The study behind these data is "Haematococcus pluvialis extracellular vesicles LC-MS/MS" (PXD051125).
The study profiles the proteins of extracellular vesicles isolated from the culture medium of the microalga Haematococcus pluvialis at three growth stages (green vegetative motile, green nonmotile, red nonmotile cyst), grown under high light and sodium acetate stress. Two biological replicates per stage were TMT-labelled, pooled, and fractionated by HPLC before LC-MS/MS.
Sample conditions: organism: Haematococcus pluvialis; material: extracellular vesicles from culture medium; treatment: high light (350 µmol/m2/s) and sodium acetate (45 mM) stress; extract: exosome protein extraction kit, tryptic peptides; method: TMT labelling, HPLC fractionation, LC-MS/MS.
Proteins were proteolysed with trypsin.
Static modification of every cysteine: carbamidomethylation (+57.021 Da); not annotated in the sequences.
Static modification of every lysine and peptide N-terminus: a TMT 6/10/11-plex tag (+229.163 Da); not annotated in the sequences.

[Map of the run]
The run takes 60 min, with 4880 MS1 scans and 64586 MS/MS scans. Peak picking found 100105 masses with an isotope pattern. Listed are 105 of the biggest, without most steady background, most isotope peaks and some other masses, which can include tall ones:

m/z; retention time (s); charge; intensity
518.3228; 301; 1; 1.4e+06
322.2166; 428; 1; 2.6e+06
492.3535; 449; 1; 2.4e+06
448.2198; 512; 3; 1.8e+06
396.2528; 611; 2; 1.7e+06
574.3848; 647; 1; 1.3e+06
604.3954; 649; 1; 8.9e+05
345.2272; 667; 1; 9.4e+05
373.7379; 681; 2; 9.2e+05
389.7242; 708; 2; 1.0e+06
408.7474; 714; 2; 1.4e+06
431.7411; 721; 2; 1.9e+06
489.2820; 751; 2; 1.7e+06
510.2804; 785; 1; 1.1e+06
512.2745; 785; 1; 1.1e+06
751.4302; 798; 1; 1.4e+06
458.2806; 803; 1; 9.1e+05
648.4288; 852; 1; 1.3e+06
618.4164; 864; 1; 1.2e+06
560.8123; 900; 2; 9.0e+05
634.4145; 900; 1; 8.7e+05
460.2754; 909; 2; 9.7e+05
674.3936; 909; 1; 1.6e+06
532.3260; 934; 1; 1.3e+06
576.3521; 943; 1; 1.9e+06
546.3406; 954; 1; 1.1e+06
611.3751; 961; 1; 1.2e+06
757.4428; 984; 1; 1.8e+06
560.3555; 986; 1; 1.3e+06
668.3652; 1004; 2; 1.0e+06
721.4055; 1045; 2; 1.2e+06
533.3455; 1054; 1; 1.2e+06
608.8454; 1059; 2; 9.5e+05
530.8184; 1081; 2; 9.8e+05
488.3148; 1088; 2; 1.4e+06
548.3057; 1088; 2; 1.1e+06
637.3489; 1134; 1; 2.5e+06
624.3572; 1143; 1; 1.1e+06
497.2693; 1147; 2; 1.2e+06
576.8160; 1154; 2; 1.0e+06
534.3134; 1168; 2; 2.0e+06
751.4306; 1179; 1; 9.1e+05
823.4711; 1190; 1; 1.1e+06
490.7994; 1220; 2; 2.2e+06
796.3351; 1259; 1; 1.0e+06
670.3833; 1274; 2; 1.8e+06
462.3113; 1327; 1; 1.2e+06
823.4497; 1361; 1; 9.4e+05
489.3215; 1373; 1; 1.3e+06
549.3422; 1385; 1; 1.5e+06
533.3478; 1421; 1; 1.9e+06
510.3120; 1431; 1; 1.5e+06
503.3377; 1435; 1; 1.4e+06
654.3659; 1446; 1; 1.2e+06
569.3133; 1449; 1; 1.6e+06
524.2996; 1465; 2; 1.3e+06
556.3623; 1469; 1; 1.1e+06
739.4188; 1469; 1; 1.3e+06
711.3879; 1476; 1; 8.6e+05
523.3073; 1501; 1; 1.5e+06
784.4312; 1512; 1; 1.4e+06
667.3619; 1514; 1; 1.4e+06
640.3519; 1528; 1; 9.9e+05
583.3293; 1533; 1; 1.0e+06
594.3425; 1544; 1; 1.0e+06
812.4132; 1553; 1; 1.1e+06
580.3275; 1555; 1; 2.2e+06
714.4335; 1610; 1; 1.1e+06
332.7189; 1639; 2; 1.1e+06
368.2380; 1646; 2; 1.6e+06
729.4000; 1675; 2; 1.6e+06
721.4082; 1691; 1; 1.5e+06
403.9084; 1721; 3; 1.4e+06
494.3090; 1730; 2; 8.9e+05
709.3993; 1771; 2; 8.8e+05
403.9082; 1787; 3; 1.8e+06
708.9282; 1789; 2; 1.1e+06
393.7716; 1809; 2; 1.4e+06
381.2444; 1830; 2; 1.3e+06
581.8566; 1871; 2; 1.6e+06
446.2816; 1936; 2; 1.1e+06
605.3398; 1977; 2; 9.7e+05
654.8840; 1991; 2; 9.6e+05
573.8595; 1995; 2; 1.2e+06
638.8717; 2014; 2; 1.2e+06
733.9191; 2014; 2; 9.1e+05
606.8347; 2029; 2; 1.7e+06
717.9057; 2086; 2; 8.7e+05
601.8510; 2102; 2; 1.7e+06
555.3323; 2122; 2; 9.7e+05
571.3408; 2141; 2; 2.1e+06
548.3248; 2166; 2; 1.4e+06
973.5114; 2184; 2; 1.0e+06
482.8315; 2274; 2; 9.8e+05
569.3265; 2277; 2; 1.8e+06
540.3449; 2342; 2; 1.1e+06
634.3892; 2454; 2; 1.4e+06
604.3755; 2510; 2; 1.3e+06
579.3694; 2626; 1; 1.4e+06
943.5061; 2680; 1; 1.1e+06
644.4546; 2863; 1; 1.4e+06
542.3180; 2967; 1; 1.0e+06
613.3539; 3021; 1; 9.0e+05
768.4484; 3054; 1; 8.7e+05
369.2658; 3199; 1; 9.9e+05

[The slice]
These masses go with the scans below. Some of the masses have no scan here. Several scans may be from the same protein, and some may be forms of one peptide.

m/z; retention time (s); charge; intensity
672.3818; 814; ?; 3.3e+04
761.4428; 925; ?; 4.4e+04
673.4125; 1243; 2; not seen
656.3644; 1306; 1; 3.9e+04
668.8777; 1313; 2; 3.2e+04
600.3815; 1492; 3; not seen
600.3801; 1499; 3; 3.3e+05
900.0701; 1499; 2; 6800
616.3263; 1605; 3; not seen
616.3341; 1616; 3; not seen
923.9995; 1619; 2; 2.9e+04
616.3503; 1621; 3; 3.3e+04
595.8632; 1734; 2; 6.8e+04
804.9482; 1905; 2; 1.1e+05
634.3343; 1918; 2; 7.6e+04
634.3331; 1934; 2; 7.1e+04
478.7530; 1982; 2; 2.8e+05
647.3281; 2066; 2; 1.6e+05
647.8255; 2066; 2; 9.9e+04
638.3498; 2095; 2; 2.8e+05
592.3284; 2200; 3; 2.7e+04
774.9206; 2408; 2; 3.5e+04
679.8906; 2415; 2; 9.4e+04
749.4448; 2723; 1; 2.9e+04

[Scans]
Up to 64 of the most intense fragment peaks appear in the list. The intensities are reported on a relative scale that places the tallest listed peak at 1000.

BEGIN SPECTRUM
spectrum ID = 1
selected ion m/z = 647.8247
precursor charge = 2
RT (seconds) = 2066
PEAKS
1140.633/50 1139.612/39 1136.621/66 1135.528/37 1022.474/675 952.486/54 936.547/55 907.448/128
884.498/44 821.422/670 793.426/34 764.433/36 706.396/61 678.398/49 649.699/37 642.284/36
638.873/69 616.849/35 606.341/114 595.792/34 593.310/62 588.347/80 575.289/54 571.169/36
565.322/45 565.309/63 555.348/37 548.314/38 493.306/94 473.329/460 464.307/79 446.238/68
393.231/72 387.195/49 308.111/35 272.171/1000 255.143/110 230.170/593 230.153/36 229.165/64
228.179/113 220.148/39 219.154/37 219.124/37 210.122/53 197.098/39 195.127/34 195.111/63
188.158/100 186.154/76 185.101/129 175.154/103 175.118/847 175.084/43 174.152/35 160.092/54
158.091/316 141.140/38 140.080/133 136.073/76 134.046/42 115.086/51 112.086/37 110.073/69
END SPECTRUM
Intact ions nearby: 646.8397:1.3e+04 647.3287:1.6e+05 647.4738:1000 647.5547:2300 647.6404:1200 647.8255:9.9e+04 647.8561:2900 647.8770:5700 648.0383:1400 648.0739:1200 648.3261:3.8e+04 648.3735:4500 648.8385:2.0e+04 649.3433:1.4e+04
Fragment matches: y1 175.118, y2 272.171, y3 387.195, b1 393.231, b3 606.341, b5 907.448, b6 1022.474, y1-17 158.091, y2-17 255.143, a2 464.307, immonium R-17 112.086, immonium Y 136.073, intact tag 230.170
Possible peptides:
1. YVNWDDPR isolated at M+1 (0.95)
Protein: Uncharacterized protein (HaLaN_09297, A0A699Z2B0, Haematococcus lacustris)

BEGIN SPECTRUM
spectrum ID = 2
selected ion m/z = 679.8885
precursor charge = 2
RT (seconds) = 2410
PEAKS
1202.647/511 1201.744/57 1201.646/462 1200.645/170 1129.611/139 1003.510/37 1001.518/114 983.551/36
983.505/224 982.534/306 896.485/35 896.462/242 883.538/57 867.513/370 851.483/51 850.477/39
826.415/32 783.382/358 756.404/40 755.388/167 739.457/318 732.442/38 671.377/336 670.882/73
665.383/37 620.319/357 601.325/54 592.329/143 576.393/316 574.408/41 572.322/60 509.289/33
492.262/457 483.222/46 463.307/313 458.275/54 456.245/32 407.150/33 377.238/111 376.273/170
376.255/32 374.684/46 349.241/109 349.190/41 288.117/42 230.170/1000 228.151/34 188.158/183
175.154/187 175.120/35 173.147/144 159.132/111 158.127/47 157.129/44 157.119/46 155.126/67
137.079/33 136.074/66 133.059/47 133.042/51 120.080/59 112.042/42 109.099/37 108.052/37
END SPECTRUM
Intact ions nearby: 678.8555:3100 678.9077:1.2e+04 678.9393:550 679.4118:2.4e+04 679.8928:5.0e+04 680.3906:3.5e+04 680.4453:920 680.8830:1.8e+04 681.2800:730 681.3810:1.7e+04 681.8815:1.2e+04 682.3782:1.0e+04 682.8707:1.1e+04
Fragment matches: y1 376.273, y2 463.307, y3 576.393, y4 739.457, y5 867.513, y6 982.534, b1 377.238, b2 492.262, b3 620.319, b4 783.382, b5 896.462, b6 983.505, y5-17 850.477, a1 349.241, a3 592.329, a4 755.388, precursor-18^2 670.882, precursor-17^2 671.377, immonium F 120.080, immonium Y 136.074, intact tag 230.170
Possible peptides:
1. FDQYLSK (0.99)
Protein: PCI domain-containing protein (HaLaN_00435, A0A699YG05, Haematococcus lacustris)

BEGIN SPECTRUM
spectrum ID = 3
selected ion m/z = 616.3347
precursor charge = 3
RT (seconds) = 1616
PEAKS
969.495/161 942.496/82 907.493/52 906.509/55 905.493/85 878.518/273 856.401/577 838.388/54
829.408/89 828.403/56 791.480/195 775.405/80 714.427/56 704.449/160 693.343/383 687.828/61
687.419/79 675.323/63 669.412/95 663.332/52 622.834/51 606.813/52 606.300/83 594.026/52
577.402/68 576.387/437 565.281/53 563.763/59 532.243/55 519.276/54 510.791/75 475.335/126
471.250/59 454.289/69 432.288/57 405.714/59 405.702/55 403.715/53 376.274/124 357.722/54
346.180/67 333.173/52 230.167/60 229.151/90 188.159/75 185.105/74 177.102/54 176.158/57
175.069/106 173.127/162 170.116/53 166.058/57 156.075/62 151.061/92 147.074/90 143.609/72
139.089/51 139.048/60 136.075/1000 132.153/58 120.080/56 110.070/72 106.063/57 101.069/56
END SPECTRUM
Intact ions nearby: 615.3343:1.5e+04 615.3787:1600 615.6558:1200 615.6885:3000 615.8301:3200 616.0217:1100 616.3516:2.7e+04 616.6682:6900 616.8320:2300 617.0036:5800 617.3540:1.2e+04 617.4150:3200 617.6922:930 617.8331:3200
Fragment matches: y1 376.274, y2 475.335, y3 576.387, y4 704.449, y5 791.480, y6 878.518, b5 693.343, b6 856.401, b7 969.495, y4-17 687.419, b5-18 675.323, b6-18 838.388, b7-64 905.493, internal SS-28 147.074, internal SS 175.069, immonium Y 136.075
Possible peptides:
1. ATM(ox)GSYISSQTVK (0.99)
Protein: Proteasome subunit beta (HaLaN_03395, A0A699YNR4, Haematococcus lacustris)

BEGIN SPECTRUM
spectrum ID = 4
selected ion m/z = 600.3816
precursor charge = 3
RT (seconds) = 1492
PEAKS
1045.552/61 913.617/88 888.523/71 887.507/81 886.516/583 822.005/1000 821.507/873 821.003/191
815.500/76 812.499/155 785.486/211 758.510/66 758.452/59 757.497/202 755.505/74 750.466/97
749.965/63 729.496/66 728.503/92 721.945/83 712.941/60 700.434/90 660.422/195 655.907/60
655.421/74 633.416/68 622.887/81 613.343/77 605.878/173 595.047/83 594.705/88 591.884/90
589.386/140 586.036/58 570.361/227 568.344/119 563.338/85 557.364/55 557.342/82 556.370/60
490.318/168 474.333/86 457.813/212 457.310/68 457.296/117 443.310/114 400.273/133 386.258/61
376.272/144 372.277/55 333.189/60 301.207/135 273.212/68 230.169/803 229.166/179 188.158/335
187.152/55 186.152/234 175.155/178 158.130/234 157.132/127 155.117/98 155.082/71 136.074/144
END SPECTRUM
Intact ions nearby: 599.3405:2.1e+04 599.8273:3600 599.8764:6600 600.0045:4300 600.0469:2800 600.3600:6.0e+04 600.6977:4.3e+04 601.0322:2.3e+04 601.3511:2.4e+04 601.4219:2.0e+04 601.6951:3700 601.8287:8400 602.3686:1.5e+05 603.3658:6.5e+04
Fragment matches: y1 376.272, y2 490.318, y3 589.386, y4 660.422, y6 886.516, y9^2 700.434, y10^2 749.965, b1 301.207, b2 400.273, b3 457.296, b4 556.370, b5 913.617, b5^2 457.310, b7^2 570.361, b8^2 605.878, b9^2 655.421, a1 273.212, a2 372.277, precursor-17^3 594.705, intact tag 230.169, y10^2 13C 750.466
Possible peptides:
1. AVGVKPEAVNK (0.99)
Protein: Protein THYLAKOID FORMATION 1, chloroplastic (HaLaN_09435, A0A699YWF0, Haematococcus lacustris)

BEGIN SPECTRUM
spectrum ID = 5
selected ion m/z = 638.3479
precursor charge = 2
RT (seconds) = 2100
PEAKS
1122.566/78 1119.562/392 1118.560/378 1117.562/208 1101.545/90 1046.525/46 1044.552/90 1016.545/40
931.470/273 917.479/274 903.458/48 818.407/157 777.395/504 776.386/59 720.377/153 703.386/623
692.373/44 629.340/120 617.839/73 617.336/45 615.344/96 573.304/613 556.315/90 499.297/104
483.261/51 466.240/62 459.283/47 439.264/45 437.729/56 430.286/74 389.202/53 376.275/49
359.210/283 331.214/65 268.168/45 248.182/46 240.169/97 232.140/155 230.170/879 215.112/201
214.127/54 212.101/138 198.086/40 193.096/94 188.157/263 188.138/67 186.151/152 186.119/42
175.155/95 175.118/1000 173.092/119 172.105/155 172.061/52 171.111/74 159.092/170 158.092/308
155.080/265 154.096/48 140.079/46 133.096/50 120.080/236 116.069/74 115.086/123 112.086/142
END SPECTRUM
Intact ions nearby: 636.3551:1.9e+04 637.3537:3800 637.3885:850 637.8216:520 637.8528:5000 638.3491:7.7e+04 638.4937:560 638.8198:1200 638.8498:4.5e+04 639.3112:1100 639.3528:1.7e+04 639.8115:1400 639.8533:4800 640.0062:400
Fragment matches: y1 175.118, y2 232.140, y5 499.297, y6 556.315, y7 703.386, y8 818.407, y9 917.479, b1 359.210, b3 573.304, b4 720.377, b5 777.395, b7 931.470, b8 1044.552, y1-17 158.092, y2-18 214.127, y2-17 215.112, a1 331.214, a2 430.286, precursor-18^2 629.340, internal GP 155.080, internal GI 171.111, internal GPG 212.101, immonium R-17 112.086, immonium F 120.080, intact tag 230.170
Possible peptides:
1. EVDFGPGIGR (0.99)
Protein: Sacchrp_dh_NADP domain-containing protein (HaLaN_11721, A0A699Z1U3, Haematococcus lacustris)

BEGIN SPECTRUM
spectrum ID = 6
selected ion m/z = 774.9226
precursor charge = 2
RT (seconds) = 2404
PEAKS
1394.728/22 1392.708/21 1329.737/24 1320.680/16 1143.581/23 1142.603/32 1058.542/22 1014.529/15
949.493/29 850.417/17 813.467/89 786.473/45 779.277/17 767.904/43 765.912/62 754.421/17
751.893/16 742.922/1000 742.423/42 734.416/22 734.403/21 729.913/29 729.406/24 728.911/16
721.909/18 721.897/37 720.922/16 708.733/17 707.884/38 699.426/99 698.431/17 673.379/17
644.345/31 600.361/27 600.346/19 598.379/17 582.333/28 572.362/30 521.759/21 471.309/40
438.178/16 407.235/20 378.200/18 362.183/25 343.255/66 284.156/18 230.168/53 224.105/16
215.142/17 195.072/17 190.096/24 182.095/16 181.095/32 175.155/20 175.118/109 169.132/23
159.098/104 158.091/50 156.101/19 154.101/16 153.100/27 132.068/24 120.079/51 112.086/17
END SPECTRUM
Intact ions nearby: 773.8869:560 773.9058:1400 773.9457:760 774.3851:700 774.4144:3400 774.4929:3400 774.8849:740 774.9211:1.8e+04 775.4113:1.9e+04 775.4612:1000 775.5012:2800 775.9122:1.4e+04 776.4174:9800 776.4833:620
Fragment matches: y1 175.118, y7 850.417, y8 949.493, b1 343.255, b2 471.309, b3 600.361, b4 699.426, b5 813.467, y1-17 158.091, y3-17 362.183, y10-64 1142.603, a3 572.362, precursor-64^2 742.922, precursor-18^2 765.912, immonium R-17 112.086, immonium F 120.079
Possible peptides:
1. LQEVNPM(ox)LGFR (0.99)
Protein: Pyruvate, phosphate dikinase (HaLaN_20991, A0A699ZXE6, Haematococcus lacustris)

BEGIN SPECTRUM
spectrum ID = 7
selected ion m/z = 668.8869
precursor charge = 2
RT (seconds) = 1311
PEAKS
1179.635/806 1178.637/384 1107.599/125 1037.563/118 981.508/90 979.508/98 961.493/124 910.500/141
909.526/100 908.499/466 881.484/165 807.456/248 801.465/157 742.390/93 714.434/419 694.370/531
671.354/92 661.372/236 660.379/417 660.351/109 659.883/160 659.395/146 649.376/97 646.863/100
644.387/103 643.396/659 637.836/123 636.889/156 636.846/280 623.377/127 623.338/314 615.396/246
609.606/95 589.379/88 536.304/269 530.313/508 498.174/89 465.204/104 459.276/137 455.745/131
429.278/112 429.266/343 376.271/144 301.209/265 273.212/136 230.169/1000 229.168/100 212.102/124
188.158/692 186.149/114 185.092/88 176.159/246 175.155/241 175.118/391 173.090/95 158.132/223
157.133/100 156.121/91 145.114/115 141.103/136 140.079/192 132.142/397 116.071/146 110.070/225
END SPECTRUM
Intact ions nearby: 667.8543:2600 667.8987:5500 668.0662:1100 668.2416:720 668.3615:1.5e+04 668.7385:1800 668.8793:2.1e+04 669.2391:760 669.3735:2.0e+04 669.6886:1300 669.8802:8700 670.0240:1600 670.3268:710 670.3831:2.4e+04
Fragment matches: y1 376.271, y2 536.304, y3 623.338, y4 694.370, y5 807.456, y6 908.499, b1 301.209, b2 429.266, b3 530.313, b4 643.396, b5 714.434, b6 801.465, b7 961.493, a1 273.212, a4 615.396, precursor-18^2 659.883, precursor-17^2 660.379, intact tag 230.169
Possible peptides:
1. AQTLASCK (0.99)
Protein: Uncharacterized protein (HaLaN_13200, A0A699Z3T0, Haematococcus lacustris)

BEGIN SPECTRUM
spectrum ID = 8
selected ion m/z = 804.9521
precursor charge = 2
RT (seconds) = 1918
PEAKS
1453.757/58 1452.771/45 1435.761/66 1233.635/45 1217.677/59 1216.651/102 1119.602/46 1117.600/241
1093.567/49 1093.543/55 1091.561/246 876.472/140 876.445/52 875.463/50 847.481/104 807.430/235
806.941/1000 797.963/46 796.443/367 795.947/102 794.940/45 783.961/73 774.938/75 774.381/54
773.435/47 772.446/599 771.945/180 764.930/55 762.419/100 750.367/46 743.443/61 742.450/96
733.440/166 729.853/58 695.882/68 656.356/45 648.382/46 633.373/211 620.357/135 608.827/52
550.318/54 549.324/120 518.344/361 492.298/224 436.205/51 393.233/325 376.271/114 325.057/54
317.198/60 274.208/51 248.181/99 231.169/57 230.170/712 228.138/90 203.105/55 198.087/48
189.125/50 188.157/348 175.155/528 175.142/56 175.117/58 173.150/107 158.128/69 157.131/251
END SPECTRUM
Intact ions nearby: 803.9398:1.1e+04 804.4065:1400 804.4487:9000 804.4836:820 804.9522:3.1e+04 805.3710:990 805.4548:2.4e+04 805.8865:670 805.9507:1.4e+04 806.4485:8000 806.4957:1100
Fragment matches: y1 376.271, y3 518.344, y4 633.373, y5 762.419, y6 876.472, y9 1117.600, y10 1216.651, y10^2 608.827, b1 393.233, b2 492.298, b3 549.324, b4 620.357, b5 733.440, b6 847.481, b8 1091.561, b10 1233.635, precursor-18^2 795.947, precursor-17^2 796.443, intact tag 230.170
Possible peptides:
1. YVGALNEDAAK (0.99)
Protein: Protein THYLAKOID FORMATION 1, chloroplastic (HaLaN_09435, A0A699YWF0, Haematococcus lacustris)

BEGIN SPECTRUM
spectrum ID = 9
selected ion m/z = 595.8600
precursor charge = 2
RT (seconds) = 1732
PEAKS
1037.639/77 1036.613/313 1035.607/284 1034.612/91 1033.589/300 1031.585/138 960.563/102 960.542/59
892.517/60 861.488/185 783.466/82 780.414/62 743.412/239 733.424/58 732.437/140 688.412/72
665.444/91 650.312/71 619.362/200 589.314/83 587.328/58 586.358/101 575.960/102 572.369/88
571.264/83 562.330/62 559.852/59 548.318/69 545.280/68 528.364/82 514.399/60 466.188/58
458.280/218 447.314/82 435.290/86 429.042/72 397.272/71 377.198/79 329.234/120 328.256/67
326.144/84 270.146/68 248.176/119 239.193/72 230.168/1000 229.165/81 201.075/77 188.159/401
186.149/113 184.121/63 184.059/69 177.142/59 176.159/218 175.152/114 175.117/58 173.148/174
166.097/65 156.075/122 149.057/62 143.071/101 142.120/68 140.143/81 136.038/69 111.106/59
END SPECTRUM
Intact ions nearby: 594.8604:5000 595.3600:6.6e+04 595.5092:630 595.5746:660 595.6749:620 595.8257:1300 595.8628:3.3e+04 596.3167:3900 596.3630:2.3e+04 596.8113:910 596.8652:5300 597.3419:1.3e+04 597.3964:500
Fragment matches: y2 447.314, y3 562.330, y4 619.362, y5 732.437, y6 861.488, b1 329.234, b2 458.280, b5 743.412, precursor-18^2 586.358, intact tag 230.168
Possible peptides:
1. VELGDKA isolated at M+1 (0.95)
Protein: Uncharacterized protein (HaLaN_09297, A0A699Z2B0, Haematococcus lacustris)

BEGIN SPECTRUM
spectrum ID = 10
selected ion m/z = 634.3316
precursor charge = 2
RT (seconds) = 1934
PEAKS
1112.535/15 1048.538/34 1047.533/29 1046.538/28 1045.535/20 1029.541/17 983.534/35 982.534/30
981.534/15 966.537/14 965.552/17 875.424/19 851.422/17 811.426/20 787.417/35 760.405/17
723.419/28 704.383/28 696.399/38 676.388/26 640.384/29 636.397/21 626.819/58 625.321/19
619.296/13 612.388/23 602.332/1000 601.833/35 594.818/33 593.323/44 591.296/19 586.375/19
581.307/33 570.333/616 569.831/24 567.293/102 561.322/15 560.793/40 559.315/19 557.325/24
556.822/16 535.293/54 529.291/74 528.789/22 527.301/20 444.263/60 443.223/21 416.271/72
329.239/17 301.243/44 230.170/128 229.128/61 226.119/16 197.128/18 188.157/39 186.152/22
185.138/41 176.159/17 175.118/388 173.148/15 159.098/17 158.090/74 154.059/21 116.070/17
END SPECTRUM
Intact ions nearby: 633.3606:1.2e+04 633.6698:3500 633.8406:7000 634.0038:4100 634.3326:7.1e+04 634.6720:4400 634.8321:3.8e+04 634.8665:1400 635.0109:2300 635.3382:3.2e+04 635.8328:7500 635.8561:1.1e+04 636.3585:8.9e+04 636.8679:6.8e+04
Fragment matches: y1 175.118, b1 329.239, b2 444.263, b3 591.296, b4 704.383, b5 851.422, y1-17 158.090, y7-64 875.424, b3-64 527.301, b4-64 640.384, b5-64 787.417, b7-64 1029.541, a1 301.243, a2 416.271, a4 676.388, precursor-64^2 602.332, precursor-18^2 625.321, intact tag 230.170
Possible peptides:
1. VDM(ox)LM(ox)LER (0.99)
Protein: Clathrin heavy chain (HaLaN_25107, A0A6A0A3P0, Haematococcus lacustris)

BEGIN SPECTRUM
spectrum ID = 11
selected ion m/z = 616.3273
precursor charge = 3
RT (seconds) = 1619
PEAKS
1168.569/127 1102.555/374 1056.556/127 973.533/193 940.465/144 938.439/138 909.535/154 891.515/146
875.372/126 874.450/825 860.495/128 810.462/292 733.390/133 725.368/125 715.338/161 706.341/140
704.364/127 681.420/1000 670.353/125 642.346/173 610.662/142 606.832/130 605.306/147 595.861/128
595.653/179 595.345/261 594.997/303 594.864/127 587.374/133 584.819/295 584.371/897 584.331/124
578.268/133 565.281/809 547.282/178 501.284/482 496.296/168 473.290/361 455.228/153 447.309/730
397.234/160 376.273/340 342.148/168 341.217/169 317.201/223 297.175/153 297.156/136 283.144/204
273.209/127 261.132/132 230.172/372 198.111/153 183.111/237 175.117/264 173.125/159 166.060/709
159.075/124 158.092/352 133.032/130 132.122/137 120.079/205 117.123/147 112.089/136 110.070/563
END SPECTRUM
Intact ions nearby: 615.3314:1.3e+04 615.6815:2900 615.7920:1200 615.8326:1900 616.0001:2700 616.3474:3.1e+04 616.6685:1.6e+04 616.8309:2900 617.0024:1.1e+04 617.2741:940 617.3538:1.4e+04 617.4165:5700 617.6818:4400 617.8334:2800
Fragment matches: y1 376.273, y2 447.309, y3 584.371, y4 681.420, y4^2 341.217, y5 810.462, y6 909.535, b1 317.201, b3 565.281, b6 938.439, y6-18 891.515, y8-17^2 584.819, b3-64 501.284, b6-64 874.450, b8-64 1102.555, precursor-64^3 594.997, immonium H 110.070, immonium F 120.079
Possible peptides:
1. STM(ox)PFEVEPHAK (0.99)
Protein: Uncharacterized protein (HaLaN_09297, A0A699Z2B0, Haematococcus lacustris)

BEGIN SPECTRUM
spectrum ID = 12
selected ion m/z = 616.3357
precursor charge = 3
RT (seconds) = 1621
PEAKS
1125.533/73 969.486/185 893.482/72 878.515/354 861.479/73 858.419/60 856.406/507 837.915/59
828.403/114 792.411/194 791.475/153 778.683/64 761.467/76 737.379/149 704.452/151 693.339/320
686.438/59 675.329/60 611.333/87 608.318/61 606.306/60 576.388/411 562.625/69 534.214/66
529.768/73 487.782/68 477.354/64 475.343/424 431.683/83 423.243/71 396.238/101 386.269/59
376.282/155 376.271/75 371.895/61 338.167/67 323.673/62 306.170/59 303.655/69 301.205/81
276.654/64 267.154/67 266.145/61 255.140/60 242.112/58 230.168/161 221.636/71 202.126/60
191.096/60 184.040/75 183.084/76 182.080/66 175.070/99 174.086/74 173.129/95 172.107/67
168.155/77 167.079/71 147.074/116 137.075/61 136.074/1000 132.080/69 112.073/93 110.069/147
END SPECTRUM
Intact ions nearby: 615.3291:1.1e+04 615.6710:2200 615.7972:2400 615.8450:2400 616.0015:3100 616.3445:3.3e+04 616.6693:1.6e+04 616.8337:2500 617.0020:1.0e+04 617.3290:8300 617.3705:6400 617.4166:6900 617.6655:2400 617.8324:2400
The same precursor as scan 3 and at about the same time. Recurring here: scan 3's b6, b7, y1, y2, y3, y4, y5 and y6.
Fragment matches: y1 376.271, y2 475.343, y3 576.388, y4 704.452, y5 791.475, y5^2 396.238, y6 878.515, b1 301.205, b4 606.306, b5 693.339, b6 856.406, b7 969.486, y4-18 686.438, y6-17 861.479, y7-17^2 487.782, b5-18 675.329, b9-18 1125.533, a6 828.403, internal SS-28 147.074, internal SS 175.070, immonium Y 136.074, intact tag 230.168
Possible peptides:
1. ATM(ox)GSYISSQTVK (0.99)
Protein: Proteasome subunit beta (HaLaN_03395, A0A699YNR4, Haematococcus lacustris)

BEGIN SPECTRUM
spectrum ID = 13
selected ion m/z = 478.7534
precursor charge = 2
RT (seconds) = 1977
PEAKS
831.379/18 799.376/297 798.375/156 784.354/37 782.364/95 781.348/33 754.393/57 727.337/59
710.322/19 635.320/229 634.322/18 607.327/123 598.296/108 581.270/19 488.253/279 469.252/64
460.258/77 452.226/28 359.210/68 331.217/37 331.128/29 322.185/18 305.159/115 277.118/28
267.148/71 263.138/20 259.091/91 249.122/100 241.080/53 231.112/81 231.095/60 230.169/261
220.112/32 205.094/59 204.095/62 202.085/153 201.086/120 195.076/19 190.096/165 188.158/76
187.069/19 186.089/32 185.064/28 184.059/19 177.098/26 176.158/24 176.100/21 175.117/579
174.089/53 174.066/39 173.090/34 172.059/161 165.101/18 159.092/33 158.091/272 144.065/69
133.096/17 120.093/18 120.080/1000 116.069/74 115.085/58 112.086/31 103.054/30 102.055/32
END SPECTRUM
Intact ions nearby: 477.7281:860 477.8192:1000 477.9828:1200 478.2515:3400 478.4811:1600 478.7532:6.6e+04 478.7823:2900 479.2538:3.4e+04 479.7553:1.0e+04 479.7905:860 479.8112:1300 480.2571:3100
Fragment matches: no ion series assigned
Possible peptides: unidentified

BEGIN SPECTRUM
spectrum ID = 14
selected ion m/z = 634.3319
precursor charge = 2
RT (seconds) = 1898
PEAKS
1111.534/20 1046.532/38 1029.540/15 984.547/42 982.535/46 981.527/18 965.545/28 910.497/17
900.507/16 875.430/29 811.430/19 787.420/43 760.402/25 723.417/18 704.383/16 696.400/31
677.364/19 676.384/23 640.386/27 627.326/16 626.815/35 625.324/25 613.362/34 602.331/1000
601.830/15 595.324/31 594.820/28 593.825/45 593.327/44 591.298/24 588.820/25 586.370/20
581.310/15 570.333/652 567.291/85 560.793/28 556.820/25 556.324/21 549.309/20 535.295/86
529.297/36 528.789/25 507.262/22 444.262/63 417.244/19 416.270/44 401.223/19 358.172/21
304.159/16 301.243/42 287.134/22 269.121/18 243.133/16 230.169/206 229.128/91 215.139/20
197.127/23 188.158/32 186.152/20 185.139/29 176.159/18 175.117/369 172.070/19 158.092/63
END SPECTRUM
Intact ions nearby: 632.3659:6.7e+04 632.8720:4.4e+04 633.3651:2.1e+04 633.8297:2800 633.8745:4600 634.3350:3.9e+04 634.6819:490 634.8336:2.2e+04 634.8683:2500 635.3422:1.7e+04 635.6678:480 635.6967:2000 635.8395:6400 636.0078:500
Same precursor as scan 10. The peaks in common include that scan's b2, b3, b4 and y1.
Fragment matches: y1 175.117, y2 304.159, y3 417.244, y5 677.364, b2 444.262, b3 591.298, b4 704.383, y1-17 158.092, y2-17 287.134, y5-64 613.362, y6-64 760.402, y7-64 875.430, b4-64 640.386, b5-64 787.420, b6-64 900.507, b7-64 1029.540, a1 301.243, a2 416.270, a4 676.384, precursor-64^2 602.331, precursor-18^2 625.324, intact tag 230.169
Possible peptides:
1. VDM(ox)LM(ox)LER (0.99)
Protein: Clathrin heavy chain (HaLaN_25107, A0A6A0A3P0, Haematococcus lacustris)

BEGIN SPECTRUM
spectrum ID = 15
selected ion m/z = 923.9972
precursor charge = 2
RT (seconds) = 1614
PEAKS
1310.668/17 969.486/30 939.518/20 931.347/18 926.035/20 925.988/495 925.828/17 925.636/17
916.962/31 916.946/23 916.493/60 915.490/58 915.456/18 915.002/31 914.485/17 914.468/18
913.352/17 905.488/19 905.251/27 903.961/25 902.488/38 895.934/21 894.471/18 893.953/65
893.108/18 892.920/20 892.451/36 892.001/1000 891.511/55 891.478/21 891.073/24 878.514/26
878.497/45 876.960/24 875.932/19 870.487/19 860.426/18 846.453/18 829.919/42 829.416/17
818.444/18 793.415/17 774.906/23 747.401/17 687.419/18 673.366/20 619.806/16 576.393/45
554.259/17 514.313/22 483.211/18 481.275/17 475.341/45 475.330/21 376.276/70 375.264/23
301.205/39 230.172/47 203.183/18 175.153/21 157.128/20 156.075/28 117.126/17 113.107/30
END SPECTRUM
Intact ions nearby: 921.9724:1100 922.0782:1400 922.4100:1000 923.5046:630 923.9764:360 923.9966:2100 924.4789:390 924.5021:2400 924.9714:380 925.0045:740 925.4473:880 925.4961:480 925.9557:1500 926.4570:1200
The same neutral mass as scan 3, in a different charge state and at about the same time. Recurring here: that scan's b7, y1, y2, y3 and y6.
Fragment matches: y1 376.276, y2 475.341, y3 576.393, y6 878.514, b1 301.205, b7 969.486, y4-17 687.419, b7-64 905.488, precursor-64^2 892.001, precursor-18^2 915.002, precursor-17^2 915.490, intact tag 230.172
Possible peptides:
1. ATM(ox)GSYISSQTVK (0.90)
Protein: Proteasome subunit beta (HaLaN_03395, A0A699YNR4, Haematococcus lacustris)

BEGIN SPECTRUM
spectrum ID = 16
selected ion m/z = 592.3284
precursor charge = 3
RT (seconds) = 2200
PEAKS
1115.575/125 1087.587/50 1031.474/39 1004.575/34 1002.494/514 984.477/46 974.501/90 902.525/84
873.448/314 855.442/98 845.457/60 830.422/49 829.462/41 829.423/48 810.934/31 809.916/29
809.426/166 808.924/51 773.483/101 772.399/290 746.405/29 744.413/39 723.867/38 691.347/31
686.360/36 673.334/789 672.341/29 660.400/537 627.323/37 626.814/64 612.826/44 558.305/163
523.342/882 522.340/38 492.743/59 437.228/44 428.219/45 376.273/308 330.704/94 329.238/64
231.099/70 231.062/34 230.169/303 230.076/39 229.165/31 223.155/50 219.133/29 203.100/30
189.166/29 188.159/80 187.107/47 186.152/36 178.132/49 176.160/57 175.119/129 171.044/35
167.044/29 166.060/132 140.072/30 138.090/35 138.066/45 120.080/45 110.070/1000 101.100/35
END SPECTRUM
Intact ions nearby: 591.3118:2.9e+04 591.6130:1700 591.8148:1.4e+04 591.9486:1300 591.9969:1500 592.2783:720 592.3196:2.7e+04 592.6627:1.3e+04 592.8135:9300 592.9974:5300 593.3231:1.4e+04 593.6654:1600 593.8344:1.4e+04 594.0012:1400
Fragment matches: y1 376.273, y2 523.342, y3 660.400, y3^2 330.704, y4 773.483, y5 902.525, y11^2 723.867, b1 329.238, b4 558.305, b5 673.334, b6 772.399, b7 873.448, b8 1002.494, b9 1115.575, b10^2 626.814, y10-18^2 686.360, b7-18 855.442, b8-18 984.477, b11-18^2 691.347, a7 845.457, a8 974.501, internal TE-28 203.100, internal GGD 230.076, internal DD 231.062, internal TE 231.099, immonium H 110.070, immonium F 120.080, intact tag 230.169
Possible peptides:
1. VGGDDVTELHFK (0.99)
Protein: Proteasome subunit beta (HaLaN_03395, A0A699YNR4, Haematococcus lacustris)

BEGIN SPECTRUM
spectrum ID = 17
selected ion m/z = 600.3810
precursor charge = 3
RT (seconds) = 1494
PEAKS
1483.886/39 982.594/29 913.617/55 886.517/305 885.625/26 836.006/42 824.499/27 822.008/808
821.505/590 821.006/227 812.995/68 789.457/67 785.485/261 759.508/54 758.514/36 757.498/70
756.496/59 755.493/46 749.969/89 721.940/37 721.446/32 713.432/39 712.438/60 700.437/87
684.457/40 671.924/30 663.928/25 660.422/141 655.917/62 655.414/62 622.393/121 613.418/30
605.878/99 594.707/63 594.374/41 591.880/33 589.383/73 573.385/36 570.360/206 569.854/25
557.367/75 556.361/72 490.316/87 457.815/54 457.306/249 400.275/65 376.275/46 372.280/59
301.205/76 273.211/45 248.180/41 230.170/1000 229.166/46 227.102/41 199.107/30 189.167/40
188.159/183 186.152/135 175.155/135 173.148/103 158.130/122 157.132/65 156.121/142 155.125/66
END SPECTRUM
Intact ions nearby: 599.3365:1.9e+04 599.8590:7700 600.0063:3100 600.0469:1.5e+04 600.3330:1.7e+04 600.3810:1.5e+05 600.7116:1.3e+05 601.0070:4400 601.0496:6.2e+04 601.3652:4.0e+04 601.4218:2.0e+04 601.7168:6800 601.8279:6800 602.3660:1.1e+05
The same precursor as scan 4 and at about the same time. Shared peaks include scan 4's b9^2, y1, y2, y3, y4, y6, y9^2 and y10^2.
Fragment matches: y1 376.275, y2 490.316, y3 589.383, y4 660.422, y5 789.457, y6 886.517, y7^2 622.393, y8^2 671.924, y9^2 700.437, y10^2 749.969, b1 301.205, b2 400.275, b4 556.361, b5 913.617, b7^2 570.360, b8^2 605.878, b9^2 655.414, b10^2 712.438, a1 273.211, a2 372.280, a5 885.625, precursor-18^3 594.374, precursor-17^3 594.707, internal VGVK 613.418, intact tag 230.170, b9^2 13C 655.917
Possible peptides:
1. AVGVKPEAVNK (0.99)
Protein: Protein THYLAKOID FORMATION 1, chloroplastic (HaLaN_09435, A0A699YWF0, Haematococcus lacustris)

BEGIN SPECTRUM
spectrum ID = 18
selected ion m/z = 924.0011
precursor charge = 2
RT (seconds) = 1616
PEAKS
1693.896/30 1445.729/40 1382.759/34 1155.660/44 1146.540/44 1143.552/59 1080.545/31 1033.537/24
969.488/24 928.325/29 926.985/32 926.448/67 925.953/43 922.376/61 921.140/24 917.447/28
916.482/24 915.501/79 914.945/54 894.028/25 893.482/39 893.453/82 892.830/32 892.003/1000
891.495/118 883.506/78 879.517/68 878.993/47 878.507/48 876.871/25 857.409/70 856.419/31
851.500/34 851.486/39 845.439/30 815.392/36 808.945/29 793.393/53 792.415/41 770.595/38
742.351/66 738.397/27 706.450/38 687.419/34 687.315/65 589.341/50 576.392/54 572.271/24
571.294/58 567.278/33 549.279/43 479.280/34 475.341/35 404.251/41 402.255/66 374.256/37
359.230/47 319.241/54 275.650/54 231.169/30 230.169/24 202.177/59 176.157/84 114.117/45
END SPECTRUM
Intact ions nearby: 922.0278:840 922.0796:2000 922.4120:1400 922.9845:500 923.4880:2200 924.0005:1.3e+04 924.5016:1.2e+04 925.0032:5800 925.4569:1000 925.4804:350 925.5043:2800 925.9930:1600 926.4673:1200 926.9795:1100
The same neutral mass as scan 12, at another charge and at about the same time. Shared peaks include scan 12's b6, b7, y2, y3 and y6.
Fragment matches: y2 475.341, y3 576.392, y6 878.507, y11 1445.729, b2 402.255, b6 856.419, b7 969.488, b9 1143.552, y4-17 687.419, a2 374.256, precursor-64^2 892.003, precursor-17^2 915.501, intact tag 230.169
Possible peptides:
1. ATM(ox)GSYISSQTVK (0.90)
Protein: Proteasome subunit beta (HaLaN_03395, A0A699YNR4, Haematococcus lacustris)

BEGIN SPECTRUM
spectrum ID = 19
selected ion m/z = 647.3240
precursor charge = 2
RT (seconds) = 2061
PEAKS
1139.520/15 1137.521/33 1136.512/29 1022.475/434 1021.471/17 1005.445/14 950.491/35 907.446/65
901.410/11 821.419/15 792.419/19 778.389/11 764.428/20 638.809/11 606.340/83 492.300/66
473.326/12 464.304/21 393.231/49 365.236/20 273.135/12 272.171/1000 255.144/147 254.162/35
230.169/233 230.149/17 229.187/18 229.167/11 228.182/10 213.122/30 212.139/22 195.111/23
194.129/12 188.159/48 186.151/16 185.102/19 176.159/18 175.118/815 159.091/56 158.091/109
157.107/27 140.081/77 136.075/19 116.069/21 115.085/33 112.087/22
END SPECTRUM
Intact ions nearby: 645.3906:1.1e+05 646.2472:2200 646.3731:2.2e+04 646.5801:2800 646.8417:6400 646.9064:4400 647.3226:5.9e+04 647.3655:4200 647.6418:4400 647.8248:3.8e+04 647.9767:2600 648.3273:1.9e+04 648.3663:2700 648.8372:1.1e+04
Fragment matches: y1 175.118, y2 272.171, y7 901.410, b1 393.231, b2 492.300, b3 606.340, b4 792.419, b5 907.446, b6 1022.475, y1-18 157.107, y1-17 158.091, y2-18 254.162, y2-17 255.144, b6-17 1005.445, a1 365.236, a2 464.304, a4 764.428, precursor-17^2 638.809, immonium R-17 112.087, immonium Y 136.075, immonium W 159.091, intact tag 230.169
Possible peptides:
1. YVNWDDPR (0.99)
Protein: Uncharacterized protein (HaLaN_09297, A0A699Z2B0, Haematococcus lacustris)

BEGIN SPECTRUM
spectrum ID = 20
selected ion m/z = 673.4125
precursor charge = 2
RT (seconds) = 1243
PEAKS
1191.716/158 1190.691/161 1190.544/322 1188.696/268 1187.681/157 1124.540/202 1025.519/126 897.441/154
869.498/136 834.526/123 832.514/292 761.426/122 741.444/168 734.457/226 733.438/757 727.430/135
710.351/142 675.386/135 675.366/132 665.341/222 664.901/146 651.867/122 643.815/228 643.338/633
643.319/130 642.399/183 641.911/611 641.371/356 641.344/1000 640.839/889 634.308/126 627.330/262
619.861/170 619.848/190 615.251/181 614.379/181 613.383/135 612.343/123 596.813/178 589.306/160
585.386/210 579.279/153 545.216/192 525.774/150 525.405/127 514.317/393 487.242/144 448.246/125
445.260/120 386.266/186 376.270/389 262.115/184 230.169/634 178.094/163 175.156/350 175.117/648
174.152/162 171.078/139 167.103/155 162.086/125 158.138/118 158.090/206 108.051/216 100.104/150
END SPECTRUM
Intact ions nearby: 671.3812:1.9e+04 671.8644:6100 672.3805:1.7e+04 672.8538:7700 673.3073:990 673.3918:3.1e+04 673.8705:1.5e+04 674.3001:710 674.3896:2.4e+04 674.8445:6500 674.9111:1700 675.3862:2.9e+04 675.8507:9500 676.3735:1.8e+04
Fragment matches: y1 376.270, y5 733.438, y6 832.514, b3 514.317, b4 613.383, b6 741.444, b7 869.498, a4 585.386, precursor-17^2 664.901, intact tag 230.169
Possible peptides:
1. ANVVGAQTK (0.98)
Protein: Uncharacterized protein (HaLaN_02247, A0A699YDG5, Haematococcus lacustris)

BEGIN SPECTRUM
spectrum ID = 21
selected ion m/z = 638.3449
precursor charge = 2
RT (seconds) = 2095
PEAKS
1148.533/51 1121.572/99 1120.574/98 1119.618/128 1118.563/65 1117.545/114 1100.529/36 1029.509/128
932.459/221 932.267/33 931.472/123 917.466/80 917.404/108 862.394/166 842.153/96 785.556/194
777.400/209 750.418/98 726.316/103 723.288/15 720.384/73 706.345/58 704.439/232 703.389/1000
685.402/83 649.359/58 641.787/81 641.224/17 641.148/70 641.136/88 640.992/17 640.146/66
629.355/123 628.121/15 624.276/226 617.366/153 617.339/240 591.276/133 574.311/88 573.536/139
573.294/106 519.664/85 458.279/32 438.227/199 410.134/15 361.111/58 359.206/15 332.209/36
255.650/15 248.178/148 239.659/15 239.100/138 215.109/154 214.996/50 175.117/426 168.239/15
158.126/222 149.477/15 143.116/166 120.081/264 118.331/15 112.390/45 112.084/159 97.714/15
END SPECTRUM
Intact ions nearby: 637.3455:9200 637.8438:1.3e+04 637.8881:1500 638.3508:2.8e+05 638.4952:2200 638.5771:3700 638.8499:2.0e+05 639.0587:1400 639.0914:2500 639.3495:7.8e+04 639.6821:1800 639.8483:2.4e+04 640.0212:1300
Same precursor as scan 5 and at about the same time. Recurring here: scan 5's b1, b4, b5, b7, y1, y7 and y9.
Fragment matches: y1 175.117, y7 703.389, y9 917.466, b1 359.206, b2 458.279, b4 720.384, b5 777.400, b7 931.472, precursor-18^2 629.355, immonium F 120.081
Possible peptides:
1. EVDFGPGIGR (0.95)
Protein: Sacchrp_dh_NADP domain-containing protein (HaLaN_11721, A0A699Z1U3, Haematococcus lacustris)

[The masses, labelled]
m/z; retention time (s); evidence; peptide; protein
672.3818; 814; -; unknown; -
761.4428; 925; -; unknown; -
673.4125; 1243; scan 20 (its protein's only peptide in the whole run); ANVVGAQTK; Uncharacterized protein (A0A699YDG5) (rests on one peptide)
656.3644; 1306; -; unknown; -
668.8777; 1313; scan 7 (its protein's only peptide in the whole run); AQTLASCK; Uncharacterized protein (A0A699Z3T0) (rests on one peptide)
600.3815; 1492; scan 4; AVGVKPEAVNK; Protein THYLAKOID FORMATION 1, chloroplastic (A0A699YWF0)
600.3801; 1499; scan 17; AVGVKPEAVNK; Protein THYLAKOID FORMATION 1, chloroplastic (A0A699YWF0)
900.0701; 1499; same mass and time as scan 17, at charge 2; AVGVKPEAVNK; Protein THYLAKOID FORMATION 1, chloroplastic (A0A699YWF0)
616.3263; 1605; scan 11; STM(ox)PFEVEPHAK; Uncharacterized protein (A0A699Z2B0)
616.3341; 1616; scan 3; ATM(ox)GSYISSQTVK; Proteasome subunit beta (A0A699YNR4)
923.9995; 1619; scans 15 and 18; ATM(ox)GSYISSQTVK; Proteasome subunit beta (A0A699YNR4)
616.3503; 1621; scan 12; ATM(ox)GSYISSQTVK; Proteasome subunit beta (A0A699YNR4)
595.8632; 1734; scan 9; VELGDKA isolated at M+1; Uncharacterized protein (A0A699Z2B0)
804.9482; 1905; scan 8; YVGALNEDAAK; Protein THYLAKOID FORMATION 1, chloroplastic (A0A699YWF0)
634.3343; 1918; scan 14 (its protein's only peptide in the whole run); VDM(ox)LM(ox)LER; Clathrin heavy chain (A0A6A0A3P0) (rests on one peptide)
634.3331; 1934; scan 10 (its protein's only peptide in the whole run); VDM(ox)LM(ox)LER; Clathrin heavy chain (A0A6A0A3P0) (rests on one peptide)
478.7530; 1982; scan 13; unknown; -
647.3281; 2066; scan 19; YVNWDDPR; Uncharacterized protein (A0A699Z2B0)
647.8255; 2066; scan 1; YVNWDDPR isolated at M+1; Uncharacterized protein (A0A699Z2B0)
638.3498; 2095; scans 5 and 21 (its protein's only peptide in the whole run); EVDFGPGIGR; Sacchrp_dh_NADP domain-containing protein (A0A699Z1U3) (rests on one peptide)
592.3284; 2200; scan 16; VGGDDVTELHFK; Proteasome subunit beta (A0A699YNR4)
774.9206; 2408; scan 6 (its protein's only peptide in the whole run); LQEVNPM(ox)LGFR; Pyruvate, phosphate dikinase (A0A699ZXE6) (rests on one peptide)
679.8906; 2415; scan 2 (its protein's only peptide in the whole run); FDQYLSK; PCI domain-containing protein (A0A699YG05) (rests on one peptide)
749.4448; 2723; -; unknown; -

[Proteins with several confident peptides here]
- Scans 1, 9, 11 and 19: 3 peptides of Uncharacterized protein (HaLaN_09297, A0A699Z2B0, Haematococcus lacustris). These scans cover residues 480-487 and 572-590 of its 590 residues.
- Scans 3, 12, 15, 16 and 18: 2 peptides of Proteasome subunit beta (HaLaN_03395, A0A699YNR4, Haematococcus lacustris). These scans cover residues 81-93 and 248-259 of its 275 residues.
- Scans 4, 8 and 17: 2 peptides of Protein THYLAKOID FORMATION 1, chloroplastic (HaLaN_09435, A0A699YWF0, Haematococcus lacustris). These scans cover residues 109-119 and 196-206 of its 259 residues.